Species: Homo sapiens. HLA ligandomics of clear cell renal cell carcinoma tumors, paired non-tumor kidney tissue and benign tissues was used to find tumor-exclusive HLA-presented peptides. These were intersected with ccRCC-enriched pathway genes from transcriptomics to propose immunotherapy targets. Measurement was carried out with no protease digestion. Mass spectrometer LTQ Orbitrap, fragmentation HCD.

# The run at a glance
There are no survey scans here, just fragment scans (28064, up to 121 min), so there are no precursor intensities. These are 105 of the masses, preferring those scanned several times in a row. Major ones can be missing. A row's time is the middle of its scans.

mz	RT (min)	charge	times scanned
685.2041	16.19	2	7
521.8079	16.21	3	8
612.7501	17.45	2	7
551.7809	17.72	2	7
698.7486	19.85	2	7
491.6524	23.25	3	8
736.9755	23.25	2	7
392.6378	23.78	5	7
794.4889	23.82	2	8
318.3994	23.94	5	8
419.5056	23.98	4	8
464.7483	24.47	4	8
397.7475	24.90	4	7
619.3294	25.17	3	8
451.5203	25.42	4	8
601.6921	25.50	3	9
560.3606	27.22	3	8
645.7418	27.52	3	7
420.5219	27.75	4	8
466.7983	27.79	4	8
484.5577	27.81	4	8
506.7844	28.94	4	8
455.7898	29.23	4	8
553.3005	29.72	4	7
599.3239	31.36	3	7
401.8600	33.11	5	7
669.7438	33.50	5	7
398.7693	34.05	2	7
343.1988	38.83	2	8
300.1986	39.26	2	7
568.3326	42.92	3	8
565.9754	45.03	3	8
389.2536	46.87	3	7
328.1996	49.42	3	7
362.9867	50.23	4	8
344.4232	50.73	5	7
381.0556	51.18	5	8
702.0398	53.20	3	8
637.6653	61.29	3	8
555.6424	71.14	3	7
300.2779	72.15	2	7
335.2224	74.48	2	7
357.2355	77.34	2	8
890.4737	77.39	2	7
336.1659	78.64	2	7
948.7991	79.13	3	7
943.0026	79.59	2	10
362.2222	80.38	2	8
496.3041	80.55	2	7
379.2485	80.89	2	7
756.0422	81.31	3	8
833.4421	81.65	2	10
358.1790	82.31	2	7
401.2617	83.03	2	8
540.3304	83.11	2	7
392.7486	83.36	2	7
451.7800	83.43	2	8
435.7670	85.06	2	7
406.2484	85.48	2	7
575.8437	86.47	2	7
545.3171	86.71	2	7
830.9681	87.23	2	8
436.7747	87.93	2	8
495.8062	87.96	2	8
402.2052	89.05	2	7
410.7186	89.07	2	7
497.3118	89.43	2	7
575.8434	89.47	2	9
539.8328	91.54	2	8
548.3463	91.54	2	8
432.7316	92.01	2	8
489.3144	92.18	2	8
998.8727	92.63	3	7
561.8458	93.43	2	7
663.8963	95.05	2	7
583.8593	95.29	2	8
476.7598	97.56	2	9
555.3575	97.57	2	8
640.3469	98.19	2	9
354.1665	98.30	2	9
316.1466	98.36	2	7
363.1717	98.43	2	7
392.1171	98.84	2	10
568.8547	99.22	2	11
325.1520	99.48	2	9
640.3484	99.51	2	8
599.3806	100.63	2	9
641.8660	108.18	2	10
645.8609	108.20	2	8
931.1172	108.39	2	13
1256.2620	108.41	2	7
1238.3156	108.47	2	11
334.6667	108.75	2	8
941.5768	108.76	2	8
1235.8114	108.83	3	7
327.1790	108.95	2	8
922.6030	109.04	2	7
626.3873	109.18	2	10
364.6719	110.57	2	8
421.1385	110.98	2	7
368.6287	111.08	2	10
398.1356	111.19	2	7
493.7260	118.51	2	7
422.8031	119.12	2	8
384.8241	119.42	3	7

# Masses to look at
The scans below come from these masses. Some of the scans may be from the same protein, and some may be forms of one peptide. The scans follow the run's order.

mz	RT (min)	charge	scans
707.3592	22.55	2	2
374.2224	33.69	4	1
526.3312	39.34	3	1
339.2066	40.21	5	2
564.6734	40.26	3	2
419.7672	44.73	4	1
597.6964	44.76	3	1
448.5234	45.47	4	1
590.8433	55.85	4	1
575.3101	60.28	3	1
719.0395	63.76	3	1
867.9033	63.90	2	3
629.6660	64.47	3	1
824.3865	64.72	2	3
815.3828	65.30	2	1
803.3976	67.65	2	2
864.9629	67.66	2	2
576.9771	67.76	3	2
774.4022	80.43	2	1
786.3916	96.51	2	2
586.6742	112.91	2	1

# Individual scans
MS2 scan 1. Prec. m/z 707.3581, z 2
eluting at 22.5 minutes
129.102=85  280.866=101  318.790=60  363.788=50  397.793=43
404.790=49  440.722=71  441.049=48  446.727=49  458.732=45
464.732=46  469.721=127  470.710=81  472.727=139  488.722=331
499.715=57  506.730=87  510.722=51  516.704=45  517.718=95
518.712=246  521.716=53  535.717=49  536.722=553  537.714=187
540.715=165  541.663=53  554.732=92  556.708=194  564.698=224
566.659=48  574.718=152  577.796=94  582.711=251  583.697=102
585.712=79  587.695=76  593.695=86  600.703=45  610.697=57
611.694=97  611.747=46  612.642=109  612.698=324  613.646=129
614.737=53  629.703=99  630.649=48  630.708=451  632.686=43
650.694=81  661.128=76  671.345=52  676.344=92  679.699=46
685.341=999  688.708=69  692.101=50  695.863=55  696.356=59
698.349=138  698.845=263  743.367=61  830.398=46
Candidates, best first:
  TPTRASESPARGPS	60%
Matched peaks: 671.35 is y7, 743.37 is b7, 830.40 is b8, 577.80 is b11²⁺, 698.35 is prec-H2O²⁺, 698.85 is prec-NH3²⁺

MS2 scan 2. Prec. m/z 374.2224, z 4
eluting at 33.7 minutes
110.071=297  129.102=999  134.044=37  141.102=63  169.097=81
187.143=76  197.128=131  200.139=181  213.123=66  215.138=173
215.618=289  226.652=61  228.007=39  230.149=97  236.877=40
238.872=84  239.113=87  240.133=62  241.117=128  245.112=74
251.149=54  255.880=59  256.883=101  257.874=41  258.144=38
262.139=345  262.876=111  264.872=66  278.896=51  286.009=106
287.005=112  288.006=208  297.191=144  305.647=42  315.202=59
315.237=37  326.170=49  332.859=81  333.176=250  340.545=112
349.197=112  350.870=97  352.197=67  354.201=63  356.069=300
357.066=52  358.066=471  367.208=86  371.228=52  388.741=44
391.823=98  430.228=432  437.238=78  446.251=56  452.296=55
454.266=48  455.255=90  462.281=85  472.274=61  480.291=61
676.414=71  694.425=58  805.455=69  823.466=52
Candidates, best first:
  KEITIHTKLPAKD	99%
Matched peaks: 134.04 is y1, 262.14 is y2, 333.18 is y3, 430.23 is y4, 215.62 is y4²⁺, 455.26 is y8²⁺, 258.14 is b2, 371.23 is b3, 472.27 is b4, 823.47 is b7, 245.11 is y2-NH3, 446.25 is y8-H2O²⁺, 240.13 is b2-H2O, 241.12 is b2-NH3, 354.20 is b3-NH3, 454.27 is b4-H2O, 805.46 is b7-H2O, 230.15 is a2, 297.19 is int. PAK, 349.20 is int. HTK-H2O, 352.20 is int. TIH, 367.21 is int. HTK, 480.29 is int. IHTK, 110.07 is imm. H

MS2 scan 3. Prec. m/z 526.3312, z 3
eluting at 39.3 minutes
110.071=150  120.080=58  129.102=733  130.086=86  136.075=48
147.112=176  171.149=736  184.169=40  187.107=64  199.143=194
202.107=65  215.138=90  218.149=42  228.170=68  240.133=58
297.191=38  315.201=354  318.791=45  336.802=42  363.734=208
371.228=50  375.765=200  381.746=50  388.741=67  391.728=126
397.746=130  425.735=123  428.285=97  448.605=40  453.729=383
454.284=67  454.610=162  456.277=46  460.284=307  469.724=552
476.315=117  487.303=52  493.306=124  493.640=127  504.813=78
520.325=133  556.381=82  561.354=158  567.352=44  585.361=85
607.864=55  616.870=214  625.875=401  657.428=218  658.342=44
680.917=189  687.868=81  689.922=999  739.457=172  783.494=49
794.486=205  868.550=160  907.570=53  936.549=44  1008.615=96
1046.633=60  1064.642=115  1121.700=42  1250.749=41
Candidates, best first:
  VVKEITIHTKLPAK	99%
Matched peaks: 147.11 is y1, 218.15 is y2, 315.20 is y3, 428.29 is y4, 556.38 is y5, 657.43 is y6, 794.49 is y7, 397.75 is y7²⁺, 907.57 is y8, 454.28 is y8²⁺, 1008.62 is y9, 504.81 is y9²⁺, 1121.70 is y10, 561.35 is y10²⁺, 1250.75 is y11, 625.88 is y11²⁺, 689.92 is y12²⁺, 460.28 is y12³⁺, 739.46 is y13²⁺, 493.31 is y13³⁺, 199.14 is b2, 456.28 is b4, 783.49 is b7, 129.10 is y1-H2O, 130.09 is y1-NH3, 297.19 is y3-H2O, 388.74 is y7-H2O²⁺, 616.87 is y11-H2O²⁺, 680.92 is y12-H2O²⁺, 171.15 is a2, 520.33 is prec-H2O³⁺, 215.14 is int. IT, 228.17 is int. VK, 371.23 is int. KEI, 110.07 is imm. H, 493.64 is y13³⁺ isotope

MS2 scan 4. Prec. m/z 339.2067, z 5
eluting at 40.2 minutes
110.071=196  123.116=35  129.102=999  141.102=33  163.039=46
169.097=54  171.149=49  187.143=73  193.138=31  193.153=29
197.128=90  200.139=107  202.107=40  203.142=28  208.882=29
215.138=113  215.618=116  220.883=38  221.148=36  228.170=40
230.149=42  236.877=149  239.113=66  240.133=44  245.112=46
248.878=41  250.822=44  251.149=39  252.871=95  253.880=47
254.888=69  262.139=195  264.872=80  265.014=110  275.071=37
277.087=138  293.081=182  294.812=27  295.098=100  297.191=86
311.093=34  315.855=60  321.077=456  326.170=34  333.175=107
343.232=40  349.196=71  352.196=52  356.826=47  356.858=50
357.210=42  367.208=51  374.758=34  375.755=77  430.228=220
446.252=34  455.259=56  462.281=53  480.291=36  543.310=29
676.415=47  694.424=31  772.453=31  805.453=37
Relative to scan 3, the neutral mass is about 115.03 Da heavier. Moved by the same mass: that scan's y1 to 262.14 (y2 here), y2 to 333.18 (y3 here), y3 to 430.23 (y4 here), y4 to 543.31 (y5 here), y6 to 772.45 (y7 here).
Candidates, best first:
  VVKEITIHTKLPAKD	90%
Matched peaks: 262.14 is y2, 333.18 is y3, 430.23 is y4, 215.62 is y4²⁺, 543.31 is y5, 772.45 is y7, 455.26 is y8²⁺, 245.11 is y2-NH3, 446.25 is y8-H2O²⁺, 171.15 is a2, 110.07 is imm. H

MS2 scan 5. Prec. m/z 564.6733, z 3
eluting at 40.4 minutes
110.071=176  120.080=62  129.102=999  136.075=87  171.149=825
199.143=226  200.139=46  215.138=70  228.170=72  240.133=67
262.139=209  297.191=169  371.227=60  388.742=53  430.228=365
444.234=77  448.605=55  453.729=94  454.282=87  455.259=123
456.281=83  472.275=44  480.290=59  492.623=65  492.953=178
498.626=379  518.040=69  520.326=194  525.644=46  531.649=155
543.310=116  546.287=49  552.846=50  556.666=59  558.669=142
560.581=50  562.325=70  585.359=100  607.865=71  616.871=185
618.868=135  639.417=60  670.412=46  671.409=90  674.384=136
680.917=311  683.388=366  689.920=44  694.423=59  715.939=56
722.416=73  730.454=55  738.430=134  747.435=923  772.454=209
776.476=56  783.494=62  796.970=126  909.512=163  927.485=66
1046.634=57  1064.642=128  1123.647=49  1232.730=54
The same neutral mass as scan 4, at another charge and at about the same time. The peaks in common include that scan's y2, y4, y5, y7 and y8²⁺.
Candidates, best first:
  VVKEITIHTKLPAKD	99%
Matched peaks: 262.14 is y2, 430.23 is y4, 543.31 is y5, 671.41 is y6, 772.45 is y7, 909.51 is y8, 455.26 is y8²⁺, 1123.65 is y10, 562.33 is y10²⁺, 618.87 is y11²⁺, 683.39 is y12²⁺, 747.44 is y13²⁺, 498.63 is y13³⁺, 796.97 is y14²⁺, 531.65 is y14³⁺, 199.14 is b2, 456.28 is b4, 670.41 is b6, 783.49 is b7, 715.94 is b13²⁺, 674.38 is y12-H2O²⁺, 738.43 is y13-H2O²⁺, 171.15 is a2, 558.67 is prec-H2O³⁺, 200.14 is int. AK, 215.14 is int. IT, 228.17 is int. VK, 297.19 is int. PAK, 371.23 is int. KEI, 472.28 is int. KEIT, 480.29 is int. IHTK, 110.07 is imm. H

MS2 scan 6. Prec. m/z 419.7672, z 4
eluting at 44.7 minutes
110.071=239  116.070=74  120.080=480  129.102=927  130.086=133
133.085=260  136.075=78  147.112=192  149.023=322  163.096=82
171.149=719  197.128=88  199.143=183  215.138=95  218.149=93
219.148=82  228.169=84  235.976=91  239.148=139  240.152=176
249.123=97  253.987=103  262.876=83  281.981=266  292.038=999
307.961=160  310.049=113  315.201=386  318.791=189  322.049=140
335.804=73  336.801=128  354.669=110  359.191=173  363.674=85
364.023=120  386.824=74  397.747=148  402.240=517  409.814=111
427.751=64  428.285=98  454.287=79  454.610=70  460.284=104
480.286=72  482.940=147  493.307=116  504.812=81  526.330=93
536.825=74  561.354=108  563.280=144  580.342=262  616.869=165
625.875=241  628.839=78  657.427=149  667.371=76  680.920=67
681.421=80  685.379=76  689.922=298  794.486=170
Relative to scan 3, the neutral mass is about 99.07 Da heavier. Recurring here: that scan's y7²⁺, y8²⁺, y9²⁺, y10²⁺, y11²⁺, y12²⁺, y12³⁺ and y13³⁺.
Candidates, best first:
  VVVKEITIHTKLPAK	99%
Matched peaks: 147.11 is y1, 218.15 is y2, 315.20 is y3, 428.29 is y4, 657.43 is y6, 794.49 is y7, 397.75 is y7²⁺, 454.29 is y8²⁺, 504.81 is y9²⁺, 561.35 is y10²⁺, 625.88 is y11²⁺, 689.92 is y12²⁺, 460.28 is y12³⁺, 493.31 is y13³⁺, 526.33 is y14³⁺, 199.14 is b2, 681.42 is b12²⁺, 129.10 is y1-H2O, 130.09 is y1-NH3, 616.87 is y11-H2O²⁺, 680.92 is y12-H2O²⁺, 171.15 is a2, 110.07 is imm. H

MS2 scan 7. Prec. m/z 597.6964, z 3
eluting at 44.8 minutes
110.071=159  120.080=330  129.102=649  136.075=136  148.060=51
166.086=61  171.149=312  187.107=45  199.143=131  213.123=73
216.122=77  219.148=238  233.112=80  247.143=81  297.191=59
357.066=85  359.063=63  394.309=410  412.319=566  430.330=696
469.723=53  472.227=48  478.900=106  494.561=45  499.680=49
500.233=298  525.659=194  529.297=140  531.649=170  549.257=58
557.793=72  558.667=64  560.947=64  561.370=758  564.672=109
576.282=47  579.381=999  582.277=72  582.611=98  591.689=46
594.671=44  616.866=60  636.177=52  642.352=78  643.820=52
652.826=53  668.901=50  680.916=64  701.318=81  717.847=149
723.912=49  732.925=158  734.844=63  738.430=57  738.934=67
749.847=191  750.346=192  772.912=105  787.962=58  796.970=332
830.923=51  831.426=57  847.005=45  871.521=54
Relative to scan 5, this peptide measures about 99.07 Da heavier. Recurring here: scan 5's b2. Shifted by that mass, divided by the ion's charge: that scan's y4 to 529.30 (y5 here), y7 to 871.52 (y8 here), y12²⁺ to 732.93 (y13²⁺ here), y13²⁺ to 796.97 (y14²⁺ here), y13³⁺ to 531.65 (y14³⁺ here).
Candidates, best first:
  VVKEITIHTKLPAKDV	90%
Matched peaks: 233.11 is y2, 529.30 is y5, 871.52 is y8, 732.93 is y13²⁺, 796.97 is y14²⁺, 531.65 is y14³⁺, 564.67 is y15³⁺, 199.14 is b2, 723.91 is y13-H2O²⁺, 787.96 is y14-H2O²⁺, 171.15 is a2, 591.69 is prec-H2O³⁺, 110.07 is imm. H

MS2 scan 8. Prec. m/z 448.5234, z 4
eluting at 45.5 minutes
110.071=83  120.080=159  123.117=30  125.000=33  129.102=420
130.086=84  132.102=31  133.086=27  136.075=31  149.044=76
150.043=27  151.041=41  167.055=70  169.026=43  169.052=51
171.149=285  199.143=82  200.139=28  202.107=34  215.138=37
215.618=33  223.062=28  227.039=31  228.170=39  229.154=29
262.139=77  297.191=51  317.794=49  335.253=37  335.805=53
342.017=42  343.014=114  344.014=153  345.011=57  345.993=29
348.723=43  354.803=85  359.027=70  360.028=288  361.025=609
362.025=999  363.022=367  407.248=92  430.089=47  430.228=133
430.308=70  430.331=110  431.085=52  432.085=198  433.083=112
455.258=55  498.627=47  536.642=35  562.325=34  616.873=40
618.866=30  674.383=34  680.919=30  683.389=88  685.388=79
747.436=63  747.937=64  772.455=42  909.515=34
Against scan 5, this peptide measures about 99.07 Da heavier. Recurring here: that scan's y7, y8, y8²⁺, y10²⁺, y11²⁺, y12²⁺, y13²⁺ and y13³⁺.
Candidates, best first:
  VVVKEITIHTKLPAKD	99%
Matched peaks: 262.14 is y2, 430.23 is y4, 215.62 is y4²⁺, 772.46 is y7, 909.52 is y8, 455.26 is y8²⁺, 562.33 is y10²⁺, 618.87 is y11²⁺, 683.39 is y12²⁺, 747.44 is y13²⁺, 498.63 is y13³⁺, 199.14 is b2, 674.38 is y12-H2O²⁺, 171.15 is a2, 110.07 is imm. H, 747.94 is y13²⁺ isotope

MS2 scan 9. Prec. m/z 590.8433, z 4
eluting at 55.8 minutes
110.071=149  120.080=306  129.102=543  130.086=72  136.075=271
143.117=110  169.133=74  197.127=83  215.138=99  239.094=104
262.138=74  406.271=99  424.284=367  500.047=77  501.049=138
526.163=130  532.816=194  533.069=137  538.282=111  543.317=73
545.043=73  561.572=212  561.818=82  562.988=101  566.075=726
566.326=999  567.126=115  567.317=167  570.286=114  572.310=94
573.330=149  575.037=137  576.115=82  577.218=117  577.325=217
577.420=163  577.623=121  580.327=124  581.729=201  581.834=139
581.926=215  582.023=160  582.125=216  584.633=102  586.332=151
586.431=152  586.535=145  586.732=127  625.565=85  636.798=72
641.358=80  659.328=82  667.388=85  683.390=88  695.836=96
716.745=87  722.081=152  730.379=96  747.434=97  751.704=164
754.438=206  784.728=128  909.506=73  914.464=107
Compared with scan 8, this peptide measures about 569.28 Da heavier. Shared peaks include scan 8's y2, y8, y12²⁺ and y13²⁺.
Candidates, best first:
  VPGSQTVVVKEITIHTKLPAKD	90%
Matched peaks: 262.14 is y2, 543.32 is y5, 909.51 is y8, 683.39 is y12²⁺, 747.43 is y13²⁺, 722.08 is y20³⁺, 754.44 is y21³⁺, 566.08 is y21⁴⁺, 197.13 is b2, 570.29 is b6, 169.13 is a2, 586.33 is prec-H2O⁴⁺, 110.07 is imm. H, 566.33 is y21⁴⁺ isotope

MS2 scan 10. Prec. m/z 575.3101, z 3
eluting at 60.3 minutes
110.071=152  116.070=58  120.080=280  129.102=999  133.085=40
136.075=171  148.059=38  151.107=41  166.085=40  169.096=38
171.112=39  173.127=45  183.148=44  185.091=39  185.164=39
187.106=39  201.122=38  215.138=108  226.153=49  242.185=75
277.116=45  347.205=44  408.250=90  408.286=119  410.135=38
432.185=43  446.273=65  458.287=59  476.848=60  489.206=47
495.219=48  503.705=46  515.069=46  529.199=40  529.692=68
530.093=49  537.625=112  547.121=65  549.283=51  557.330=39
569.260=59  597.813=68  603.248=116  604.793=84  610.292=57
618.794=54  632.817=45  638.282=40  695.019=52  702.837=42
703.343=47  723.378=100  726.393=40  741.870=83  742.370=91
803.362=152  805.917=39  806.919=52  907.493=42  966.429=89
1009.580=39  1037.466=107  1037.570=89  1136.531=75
Candidates, best first:
  LKAFKVAYSLNGHEF	99%
Matched peaks: 166.09 is y1, 432.19 is y3, 489.21 is y4, 603.25 is y5, 803.36 is y7, 966.43 is y8, 1037.47 is y9, 1136.53 is y10, 632.82 is y11²⁺, 741.87 is y13²⁺, 805.92 is y14²⁺, 242.19 is b2, 277.12 is y2-H2O, 347.21 is int. KAF, 446.27 is int. AFKV, 110.07 is imm. H, 120.08 is imm. F, 136.08 is imm. Y, 742.37 is y13²⁺ isotope

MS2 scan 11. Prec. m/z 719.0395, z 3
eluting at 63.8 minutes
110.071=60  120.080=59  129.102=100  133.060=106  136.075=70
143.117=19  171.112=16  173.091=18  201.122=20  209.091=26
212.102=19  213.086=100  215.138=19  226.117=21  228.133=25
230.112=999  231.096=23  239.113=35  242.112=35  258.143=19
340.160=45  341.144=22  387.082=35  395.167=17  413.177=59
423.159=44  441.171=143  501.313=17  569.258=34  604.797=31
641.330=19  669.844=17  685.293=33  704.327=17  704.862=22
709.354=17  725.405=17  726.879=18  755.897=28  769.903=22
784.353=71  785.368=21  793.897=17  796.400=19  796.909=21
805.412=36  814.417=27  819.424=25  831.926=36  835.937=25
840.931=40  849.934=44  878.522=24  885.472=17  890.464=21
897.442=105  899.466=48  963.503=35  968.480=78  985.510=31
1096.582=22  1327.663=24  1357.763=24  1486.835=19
Candidates, best first:
  SDTHPFVIAKTELSTAVQPN	99%
Matched peaks: 133.06 is y1, 230.11 is y2, 441.17 is b4, 685.29 is b6, 784.35 is b7, 897.44 is b8, 968.48 is b9, 1096.58 is b10, 814.42 is b15²⁺, 849.93 is b16²⁺, 899.47 is b17²⁺, 963.50 is b18²⁺, 212.10 is y2-H2O, 213.09 is y2-NH3, 340.16 is y3-H2O, 341.14 is y3-NH3, 423.16 is b4-H2O, 805.41 is b15-H2O²⁺, 840.93 is b16-H2O²⁺, 890.46 is b17-H2O²⁺, 413.18 is a4, 143.12 is int. AV-CO, 171.11 is int. AV, 173.09 is int. TA, 201.12 is int. LS, 226.12 is int. QP, 228.13 is int. VQ, 231.10 is int. TE, 239.11 is int. TH, 110.07 is imm. H, 120.08 is imm. F

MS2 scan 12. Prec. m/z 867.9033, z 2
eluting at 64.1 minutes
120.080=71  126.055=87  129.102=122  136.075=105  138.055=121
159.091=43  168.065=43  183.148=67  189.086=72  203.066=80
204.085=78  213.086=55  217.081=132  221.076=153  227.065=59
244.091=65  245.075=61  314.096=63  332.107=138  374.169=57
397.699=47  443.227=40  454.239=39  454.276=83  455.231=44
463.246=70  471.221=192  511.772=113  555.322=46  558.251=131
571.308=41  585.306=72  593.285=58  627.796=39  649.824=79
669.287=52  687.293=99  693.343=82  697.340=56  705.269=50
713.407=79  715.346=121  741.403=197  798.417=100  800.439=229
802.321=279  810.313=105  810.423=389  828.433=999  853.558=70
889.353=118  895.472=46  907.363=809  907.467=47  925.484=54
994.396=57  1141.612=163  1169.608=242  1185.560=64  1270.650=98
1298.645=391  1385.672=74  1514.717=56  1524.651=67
Candidates, best first:
  LPSRTWSPPFESEDS	99%
Matched peaks: 221.08 is y2, 810.31 is y7, 907.36 is y8, 994.40 is y9, 1524.65 is y13, 454.28 is b4, 555.32 is b5, 741.40 is b6, 828.43 is b7, 925.48 is b8, 463.25 is b8²⁺, 511.77 is b9²⁺, 1169.61 is b10, 585.31 is b10²⁺, 1298.65 is b11, 649.82 is b11²⁺, 1385.67 is b12, 693.34 is b12²⁺, 1514.72 is b13, 203.07 is y2-H2O, 332.11 is y3-H2O, 889.35 is y8-H2O, 810.42 is b7-H2O, 907.47 is b8-H2O, 454.24 is b8-H2O²⁺, 183.15 is a2, 713.41 is a6, 800.44 is a7, 1141.61 is a10, 1270.65 is a11, 189.09 is int. ES-CO, 217.08 is int. ES, 227.07 is int. ED-H2O, 245.08 is int. ED, 374.17 is int. PFE, 471.22 is int. PPFE, 558.25 is int. PPFES, 687.29 is int. PPFESE, 705.27 is int. PFESED, 715.35 is int. PSRTWS, 120.08 is imm. F, 159.09 is imm. W

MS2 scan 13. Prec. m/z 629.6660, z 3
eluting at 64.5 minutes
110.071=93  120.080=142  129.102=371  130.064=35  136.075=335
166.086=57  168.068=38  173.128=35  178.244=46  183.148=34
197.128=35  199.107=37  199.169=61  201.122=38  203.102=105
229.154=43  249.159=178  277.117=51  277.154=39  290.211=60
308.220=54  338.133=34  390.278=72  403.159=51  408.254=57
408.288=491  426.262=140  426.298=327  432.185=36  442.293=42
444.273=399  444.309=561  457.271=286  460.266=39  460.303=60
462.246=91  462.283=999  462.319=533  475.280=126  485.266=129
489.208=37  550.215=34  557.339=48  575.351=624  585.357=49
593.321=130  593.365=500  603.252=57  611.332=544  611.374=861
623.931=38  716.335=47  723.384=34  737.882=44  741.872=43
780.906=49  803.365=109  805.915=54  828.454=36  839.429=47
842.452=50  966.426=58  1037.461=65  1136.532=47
Against scan 10, the neutral mass is about 163.07 Da heavier. Shared peaks include scan 10's y4, y5, y7, y8, y9, y10, y13²⁺ and y14²⁺.
Candidates, best first:
  YLKAFKVAYSLNGHEF	90%
Matched peaks: 166.09 is y1, 432.19 is y3, 489.21 is y4, 603.25 is y5, 716.34 is y6, 803.37 is y7, 966.43 is y8, 1037.46 is y9, 1136.53 is y10, 741.87 is y13²⁺, 805.92 is y14²⁺, 277.15 is b2, 277.12 is y2-H2O, 249.16 is a2, 110.07 is imm. H, 120.08 is imm. F, 136.08 is imm. Y

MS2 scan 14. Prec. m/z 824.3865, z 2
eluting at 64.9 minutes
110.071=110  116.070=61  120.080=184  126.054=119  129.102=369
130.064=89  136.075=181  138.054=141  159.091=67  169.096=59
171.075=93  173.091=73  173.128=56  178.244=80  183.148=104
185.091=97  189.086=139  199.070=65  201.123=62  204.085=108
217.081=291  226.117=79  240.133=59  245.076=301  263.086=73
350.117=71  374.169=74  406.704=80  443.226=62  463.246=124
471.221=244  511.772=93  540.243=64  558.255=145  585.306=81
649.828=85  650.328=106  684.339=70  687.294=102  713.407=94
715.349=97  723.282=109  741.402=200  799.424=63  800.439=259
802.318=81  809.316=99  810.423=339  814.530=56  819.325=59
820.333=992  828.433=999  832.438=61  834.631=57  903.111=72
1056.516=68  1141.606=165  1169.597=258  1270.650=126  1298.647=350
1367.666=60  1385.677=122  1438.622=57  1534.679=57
Against scan 12, this peptide measures about 87.03 Da lighter. The peaks in common include that scan's b7, b8²⁺, b9²⁺, b10, b10²⁺, b11, b11²⁺ and b12. Moved by the same mass: scan 12's y7 to 723.28 (y6 here), y8 to 820.33 (y7 here).
Candidates, best first:
  LPSRTWSPPFESED	99%
Matched peaks: 263.09 is y2, 350.12 is y3, 723.28 is y6, 820.33 is y7, 1534.68 is y13, 741.40 is b6, 828.43 is b7, 463.25 is b8²⁺, 511.77 is b9²⁺, 1169.60 is b10, 585.31 is b10²⁺, 1298.65 is b11, 649.83 is b11²⁺, 1385.68 is b12, 245.08 is y2-H2O, 802.32 is y7-H2O, 810.42 is b7-H2O, 1367.67 is b12-H2O, 684.34 is b12-H2O²⁺, 183.15 is a2, 713.41 is a6, 800.44 is a7, 1141.61 is a10, 1270.65 is a11, 185.09 is int. PS, 189.09 is int. ES-CO, 199.07 is int. ES-H2O, 217.08 is int. ES, 374.17 is int. PFE, 471.22 is int. PPFE, 558.26 is int. PPFES, 687.29 is int. PPFESE, 715.35 is int. PSRTWS, 120.08 is imm. F, 159.09 is imm. W, 650.33 is b11²⁺ isotope

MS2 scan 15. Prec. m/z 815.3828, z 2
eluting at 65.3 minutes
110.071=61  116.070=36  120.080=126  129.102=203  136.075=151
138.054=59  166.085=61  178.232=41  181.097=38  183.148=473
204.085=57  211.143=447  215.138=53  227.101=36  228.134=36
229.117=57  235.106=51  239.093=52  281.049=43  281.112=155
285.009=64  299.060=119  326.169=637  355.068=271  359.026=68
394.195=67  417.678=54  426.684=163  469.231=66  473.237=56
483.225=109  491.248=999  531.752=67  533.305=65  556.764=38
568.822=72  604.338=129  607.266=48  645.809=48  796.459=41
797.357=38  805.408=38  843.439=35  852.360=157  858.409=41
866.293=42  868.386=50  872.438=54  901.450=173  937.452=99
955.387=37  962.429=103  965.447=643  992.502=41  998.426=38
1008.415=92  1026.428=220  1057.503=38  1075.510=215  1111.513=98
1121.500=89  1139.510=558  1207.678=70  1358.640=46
Candidates, best first:
  SSPPQM(+15.99)HSSAIPLDF	99%
Matched peaks: 166.09 is y1, 281.11 is y2, 394.20 is y3, 491.25 is y4, 604.34 is y5, 1358.64 is y12, 955.39 is b9, 1026.43 is b10, 1139.51 is b11, 473.24 is y4-H2O, 962.43 is b10-CH4SO, 1008.42 is b10-H2O, 1075.51 is b11-CH4SO, 1121.50 is b11-H2O, 998.43 is a10, 1111.51 is a11, 326.17 is int. PLD, 607.27 is int. PPQM(+15.99)H, 110.07 is imm. H, 120.08 is imm. F

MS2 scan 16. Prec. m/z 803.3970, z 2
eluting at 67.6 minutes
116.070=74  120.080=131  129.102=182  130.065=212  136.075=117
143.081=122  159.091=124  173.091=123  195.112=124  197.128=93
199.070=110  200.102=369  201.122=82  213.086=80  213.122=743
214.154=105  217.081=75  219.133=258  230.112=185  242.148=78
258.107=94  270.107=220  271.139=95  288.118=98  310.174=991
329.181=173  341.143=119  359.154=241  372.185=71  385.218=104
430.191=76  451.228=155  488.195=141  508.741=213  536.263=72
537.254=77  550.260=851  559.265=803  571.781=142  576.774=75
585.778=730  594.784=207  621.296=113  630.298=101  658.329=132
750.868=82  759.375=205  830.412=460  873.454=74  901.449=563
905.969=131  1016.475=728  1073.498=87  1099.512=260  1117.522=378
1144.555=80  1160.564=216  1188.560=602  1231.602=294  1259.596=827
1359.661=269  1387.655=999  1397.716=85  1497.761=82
Candidates, best first:
  DLRSWTAADTAAQIS	99%
Matched peaks: 219.13 is y2, 385.22 is b3, 658.33 is b5, 759.38 is b6, 830.41 is b7, 901.45 is b8, 451.23 is b8²⁺, 1016.48 is b9, 508.74 is b9²⁺, 1117.52 is b10, 559.27 is b10²⁺, 1188.56 is b11, 594.78 is b11²⁺, 1259.60 is b12, 630.30 is b12²⁺, 1387.66 is b13, 750.87 is b14²⁺, 329.18 is y3-H2O, 1359.66 is y13-H2O, 1099.51 is b10-H2O, 550.26 is b10-H2O²⁺, 585.78 is b11-H2O²⁺, 621.30 is b12-H2O²⁺, 201.12 is a2, 873.45 is a8, 1160.56 is a11, 1231.60 is a12, 143.08 is int. AA, 173.09 is int. TA, 199.07 is int. DT-H2O, 200.10 is int. AQ, 214.15 is int. QI-CO, 217.08 is int. DT, 242.15 is int. QI, 258.11 is int. AAD, 270.11 is int. ADT-H2O, 271.14 is int. AAQ, 288.12 is int. ADT, 359.15 is int. TAAD, 372.19 is int. TAAQ, 159.09 is imm. W

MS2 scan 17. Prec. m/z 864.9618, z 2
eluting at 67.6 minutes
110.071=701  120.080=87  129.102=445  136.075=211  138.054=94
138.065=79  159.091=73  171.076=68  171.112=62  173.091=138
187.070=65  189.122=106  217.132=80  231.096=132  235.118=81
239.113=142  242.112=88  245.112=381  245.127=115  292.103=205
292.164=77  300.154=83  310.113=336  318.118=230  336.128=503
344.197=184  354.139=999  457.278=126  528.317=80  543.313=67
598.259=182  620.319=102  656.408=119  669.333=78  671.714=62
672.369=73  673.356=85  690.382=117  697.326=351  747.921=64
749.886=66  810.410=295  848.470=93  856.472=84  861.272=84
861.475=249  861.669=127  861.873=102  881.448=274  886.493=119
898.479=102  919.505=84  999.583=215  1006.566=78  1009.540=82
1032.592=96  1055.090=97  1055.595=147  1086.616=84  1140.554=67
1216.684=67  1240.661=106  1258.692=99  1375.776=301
Candidates, best first:
  DTHPFVIAKTELSTAV	99%
Matched peaks: 189.12 is y2, 848.47 is y8, 919.51 is y9, 1032.59 is y10, 1375.78 is y13, 354.14 is b3, 598.26 is b5, 697.33 is b6, 810.41 is b7, 881.45 is b8, 1009.54 is b9, 620.32 is b11²⁺, 171.11 is y2-H2O, 747.92 is y14-H2O²⁺, 336.13 is b3-H2O, 669.33 is a6, 173.09 is int. TA, 217.13 is int. PF-CO, 231.10 is int. TE, 235.12 is int. HP, 239.11 is int. TH, 245.13 is int. PF, 344.20 is int. PFV, 457.28 is int. PFVI, 528.32 is int. PFVIA, 656.41 is int. PFVIAK, 110.07 is imm. H, 120.08 is imm. F

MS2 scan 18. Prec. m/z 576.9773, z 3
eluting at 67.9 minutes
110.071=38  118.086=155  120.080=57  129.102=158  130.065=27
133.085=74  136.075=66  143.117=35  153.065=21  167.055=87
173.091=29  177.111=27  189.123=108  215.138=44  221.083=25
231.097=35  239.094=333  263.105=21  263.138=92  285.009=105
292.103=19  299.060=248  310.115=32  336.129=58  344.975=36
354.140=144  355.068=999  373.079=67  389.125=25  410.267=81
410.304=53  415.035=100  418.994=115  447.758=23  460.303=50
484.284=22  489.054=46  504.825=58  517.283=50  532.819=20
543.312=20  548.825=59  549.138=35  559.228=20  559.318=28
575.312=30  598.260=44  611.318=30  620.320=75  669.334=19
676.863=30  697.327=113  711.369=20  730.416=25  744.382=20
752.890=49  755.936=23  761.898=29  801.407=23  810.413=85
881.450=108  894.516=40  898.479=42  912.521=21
The same neutral mass as scan 17, at another charge and at about the same time. Shared peaks include scan 17's b3, b5, b6, b7, b8, b11²⁺ and y2.
Candidates, best first:
  DTHPFVIAKTELSTAV	99%
Matched peaks: 118.09 is y1, 189.12 is y2, 354.14 is b3, 598.26 is b5, 697.33 is b6, 810.41 is b7, 881.45 is b8, 620.32 is b11²⁺, 676.86 is b12²⁺, 336.13 is b3-H2O, 611.32 is b11-H2O²⁺, 711.37 is b13-H2O²⁺, 761.90 is b14-H2O²⁺, 669.33 is a6, 110.07 is imm. H, 120.08 is imm. F

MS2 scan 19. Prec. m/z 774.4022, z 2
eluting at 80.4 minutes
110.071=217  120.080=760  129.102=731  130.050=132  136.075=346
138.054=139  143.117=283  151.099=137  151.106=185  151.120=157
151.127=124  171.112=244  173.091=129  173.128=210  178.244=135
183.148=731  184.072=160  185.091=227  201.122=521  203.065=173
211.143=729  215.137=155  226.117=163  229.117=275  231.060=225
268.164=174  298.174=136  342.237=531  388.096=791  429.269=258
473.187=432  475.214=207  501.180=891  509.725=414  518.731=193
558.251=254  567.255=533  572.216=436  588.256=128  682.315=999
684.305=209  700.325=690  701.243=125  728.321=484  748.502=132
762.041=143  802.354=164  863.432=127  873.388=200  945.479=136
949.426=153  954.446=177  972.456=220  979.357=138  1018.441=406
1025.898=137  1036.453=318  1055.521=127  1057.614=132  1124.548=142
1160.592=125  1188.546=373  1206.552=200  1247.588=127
Candidates, best first:
  VAPSFM(+15.99)HSVFSPIL	90%
Matched peaks: 342.24 is y3, 429.27 is y4, 171.11 is b2, 268.16 is b3, 873.39 is b8, 972.46 is b9, 1206.55 is b11, 954.45 is b9-H2O, 1055.52 is b10-CH4SO, 1188.55 is b11-H2O, 143.12 is a2, 110.07 is imm. H, 120.08 is imm. F

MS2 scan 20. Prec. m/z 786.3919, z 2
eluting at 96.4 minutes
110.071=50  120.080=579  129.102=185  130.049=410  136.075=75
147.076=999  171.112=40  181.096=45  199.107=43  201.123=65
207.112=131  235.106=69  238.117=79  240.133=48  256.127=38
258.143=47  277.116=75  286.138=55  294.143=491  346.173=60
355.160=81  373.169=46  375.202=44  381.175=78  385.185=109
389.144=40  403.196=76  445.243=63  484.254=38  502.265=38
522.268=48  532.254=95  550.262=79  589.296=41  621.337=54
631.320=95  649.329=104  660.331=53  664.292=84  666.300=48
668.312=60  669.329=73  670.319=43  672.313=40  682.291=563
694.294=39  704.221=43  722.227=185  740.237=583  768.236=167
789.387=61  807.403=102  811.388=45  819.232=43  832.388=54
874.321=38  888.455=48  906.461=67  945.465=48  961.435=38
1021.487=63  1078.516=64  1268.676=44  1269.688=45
Candidates, best first:
  FGPTFVSAVDGLSFQ	99%
Matched peaks: 147.08 is y1, 294.14 is y2, 381.18 is y3, 666.30 is y6, 403.20 is b4, 550.26 is b5, 649.33 is b6, 807.40 is b8, 906.46 is b9, 1021.49 is b10, 1078.52 is b11, 130.05 is y1-NH3, 277.12 is y2-NH3, 385.19 is b4-H2O, 532.25 is b5-H2O, 631.32 is b6-H2O, 789.39 is b8-H2O, 888.46 is b9-H2O, 375.20 is a4, 522.27 is a5, 621.34 is a6, 171.11 is int. AV, 181.10 is int. PT-H2O, 199.11 is int. PT, 201.12 is int. LS, 207.11 is int. SF-CO, 235.11 is int. SF, 238.12 is int. GPT-H2O, 240.13 is int. VSA-H2O, 256.13 is int. GPT, 258.14 is int. VSA, 286.14 is int. AVD, 346.17 is int. PTF, 373.17 is int. SAVD, 445.24 is int. PTFV, 120.08 is imm. F

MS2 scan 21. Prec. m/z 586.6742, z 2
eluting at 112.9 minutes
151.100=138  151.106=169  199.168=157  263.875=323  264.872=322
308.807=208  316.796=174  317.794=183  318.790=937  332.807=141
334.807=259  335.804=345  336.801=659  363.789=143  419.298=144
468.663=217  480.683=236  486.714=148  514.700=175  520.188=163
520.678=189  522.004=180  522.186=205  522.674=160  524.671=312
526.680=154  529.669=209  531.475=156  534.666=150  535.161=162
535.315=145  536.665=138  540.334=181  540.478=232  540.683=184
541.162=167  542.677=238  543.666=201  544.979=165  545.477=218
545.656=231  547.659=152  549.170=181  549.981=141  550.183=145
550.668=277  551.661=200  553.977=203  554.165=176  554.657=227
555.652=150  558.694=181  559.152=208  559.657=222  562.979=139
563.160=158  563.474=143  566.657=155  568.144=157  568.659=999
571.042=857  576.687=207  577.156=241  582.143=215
Candidates, best first: unknown

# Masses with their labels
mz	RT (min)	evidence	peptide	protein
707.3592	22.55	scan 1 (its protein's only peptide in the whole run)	TPTRASESPARGPS (uncertain)	DYNC1LI2, if the peptide is right (rests on one peptide)
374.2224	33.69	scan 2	KEITIHTKLPAKD	PODXL
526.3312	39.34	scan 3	VVKEITIHTKLPAK	PODXL
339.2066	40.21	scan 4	VVKEITIHTKLPAKD	PODXL
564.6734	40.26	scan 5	VVKEITIHTKLPAKD	PODXL
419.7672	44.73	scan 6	VVVKEITIHTKLPAK	PODXL
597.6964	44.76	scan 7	VVKEITIHTKLPAKDV	PODXL
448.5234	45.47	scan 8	VVVKEITIHTKLPAKD	PODXL
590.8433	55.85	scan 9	VPGSQTVVVKEITIHTKLPAKD	PODXL
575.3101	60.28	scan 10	LKAFKVAYSLNGHEF	MFGE8
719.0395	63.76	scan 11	SDTHPFVIAKTELSTAVQPN	VCAN
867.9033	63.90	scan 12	LPSRTWSPPFESEDS	INSR
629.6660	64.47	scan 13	YLKAFKVAYSLNGHEF	MFGE8
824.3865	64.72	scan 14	LPSRTWSPPFESED	INSR
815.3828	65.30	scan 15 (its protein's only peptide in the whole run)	SSPPQM(+15.99)HSSAIPLDF	MCM4 (rests on one peptide)
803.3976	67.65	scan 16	DLRSWTAADTAAQIS	HLA-G
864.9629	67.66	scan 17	DTHPFVIAKTELSTAV	VCAN
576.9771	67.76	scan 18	DTHPFVIAKTELSTAV	VCAN
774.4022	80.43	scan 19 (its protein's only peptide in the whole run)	VAPSFM(+15.99)HSVFSPIL	SLC43A2 (rests on one peptide)
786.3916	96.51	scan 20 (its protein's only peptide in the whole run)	FGPTFVSAVDGLSFQ	HLA-DMA (rests on one peptide)
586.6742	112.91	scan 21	unlabelled	-

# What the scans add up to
- Scans 2, 3, 4, 5, 6, 7, 8 and 9: 7 peptides of Podocalyxin (PODXL, O00592). These scans cover residues 402-424 of its 558 residues.
- Scans 10 and 13: 2 peptides of Lactadherin (MFGE8, Q08431). These scans cover residues 154-169 of its 387 residues.
- Scans 11, 17 and 18: 2 peptides of Versican core protein (VCAN, P13611). These scans cover residues 1449-1468 of its 3396 residues.
- Scans 12 and 14: 2 peptides of Insulin receptor (INSR, P06213). These scans cover residues 680-694 of its 1382 residues.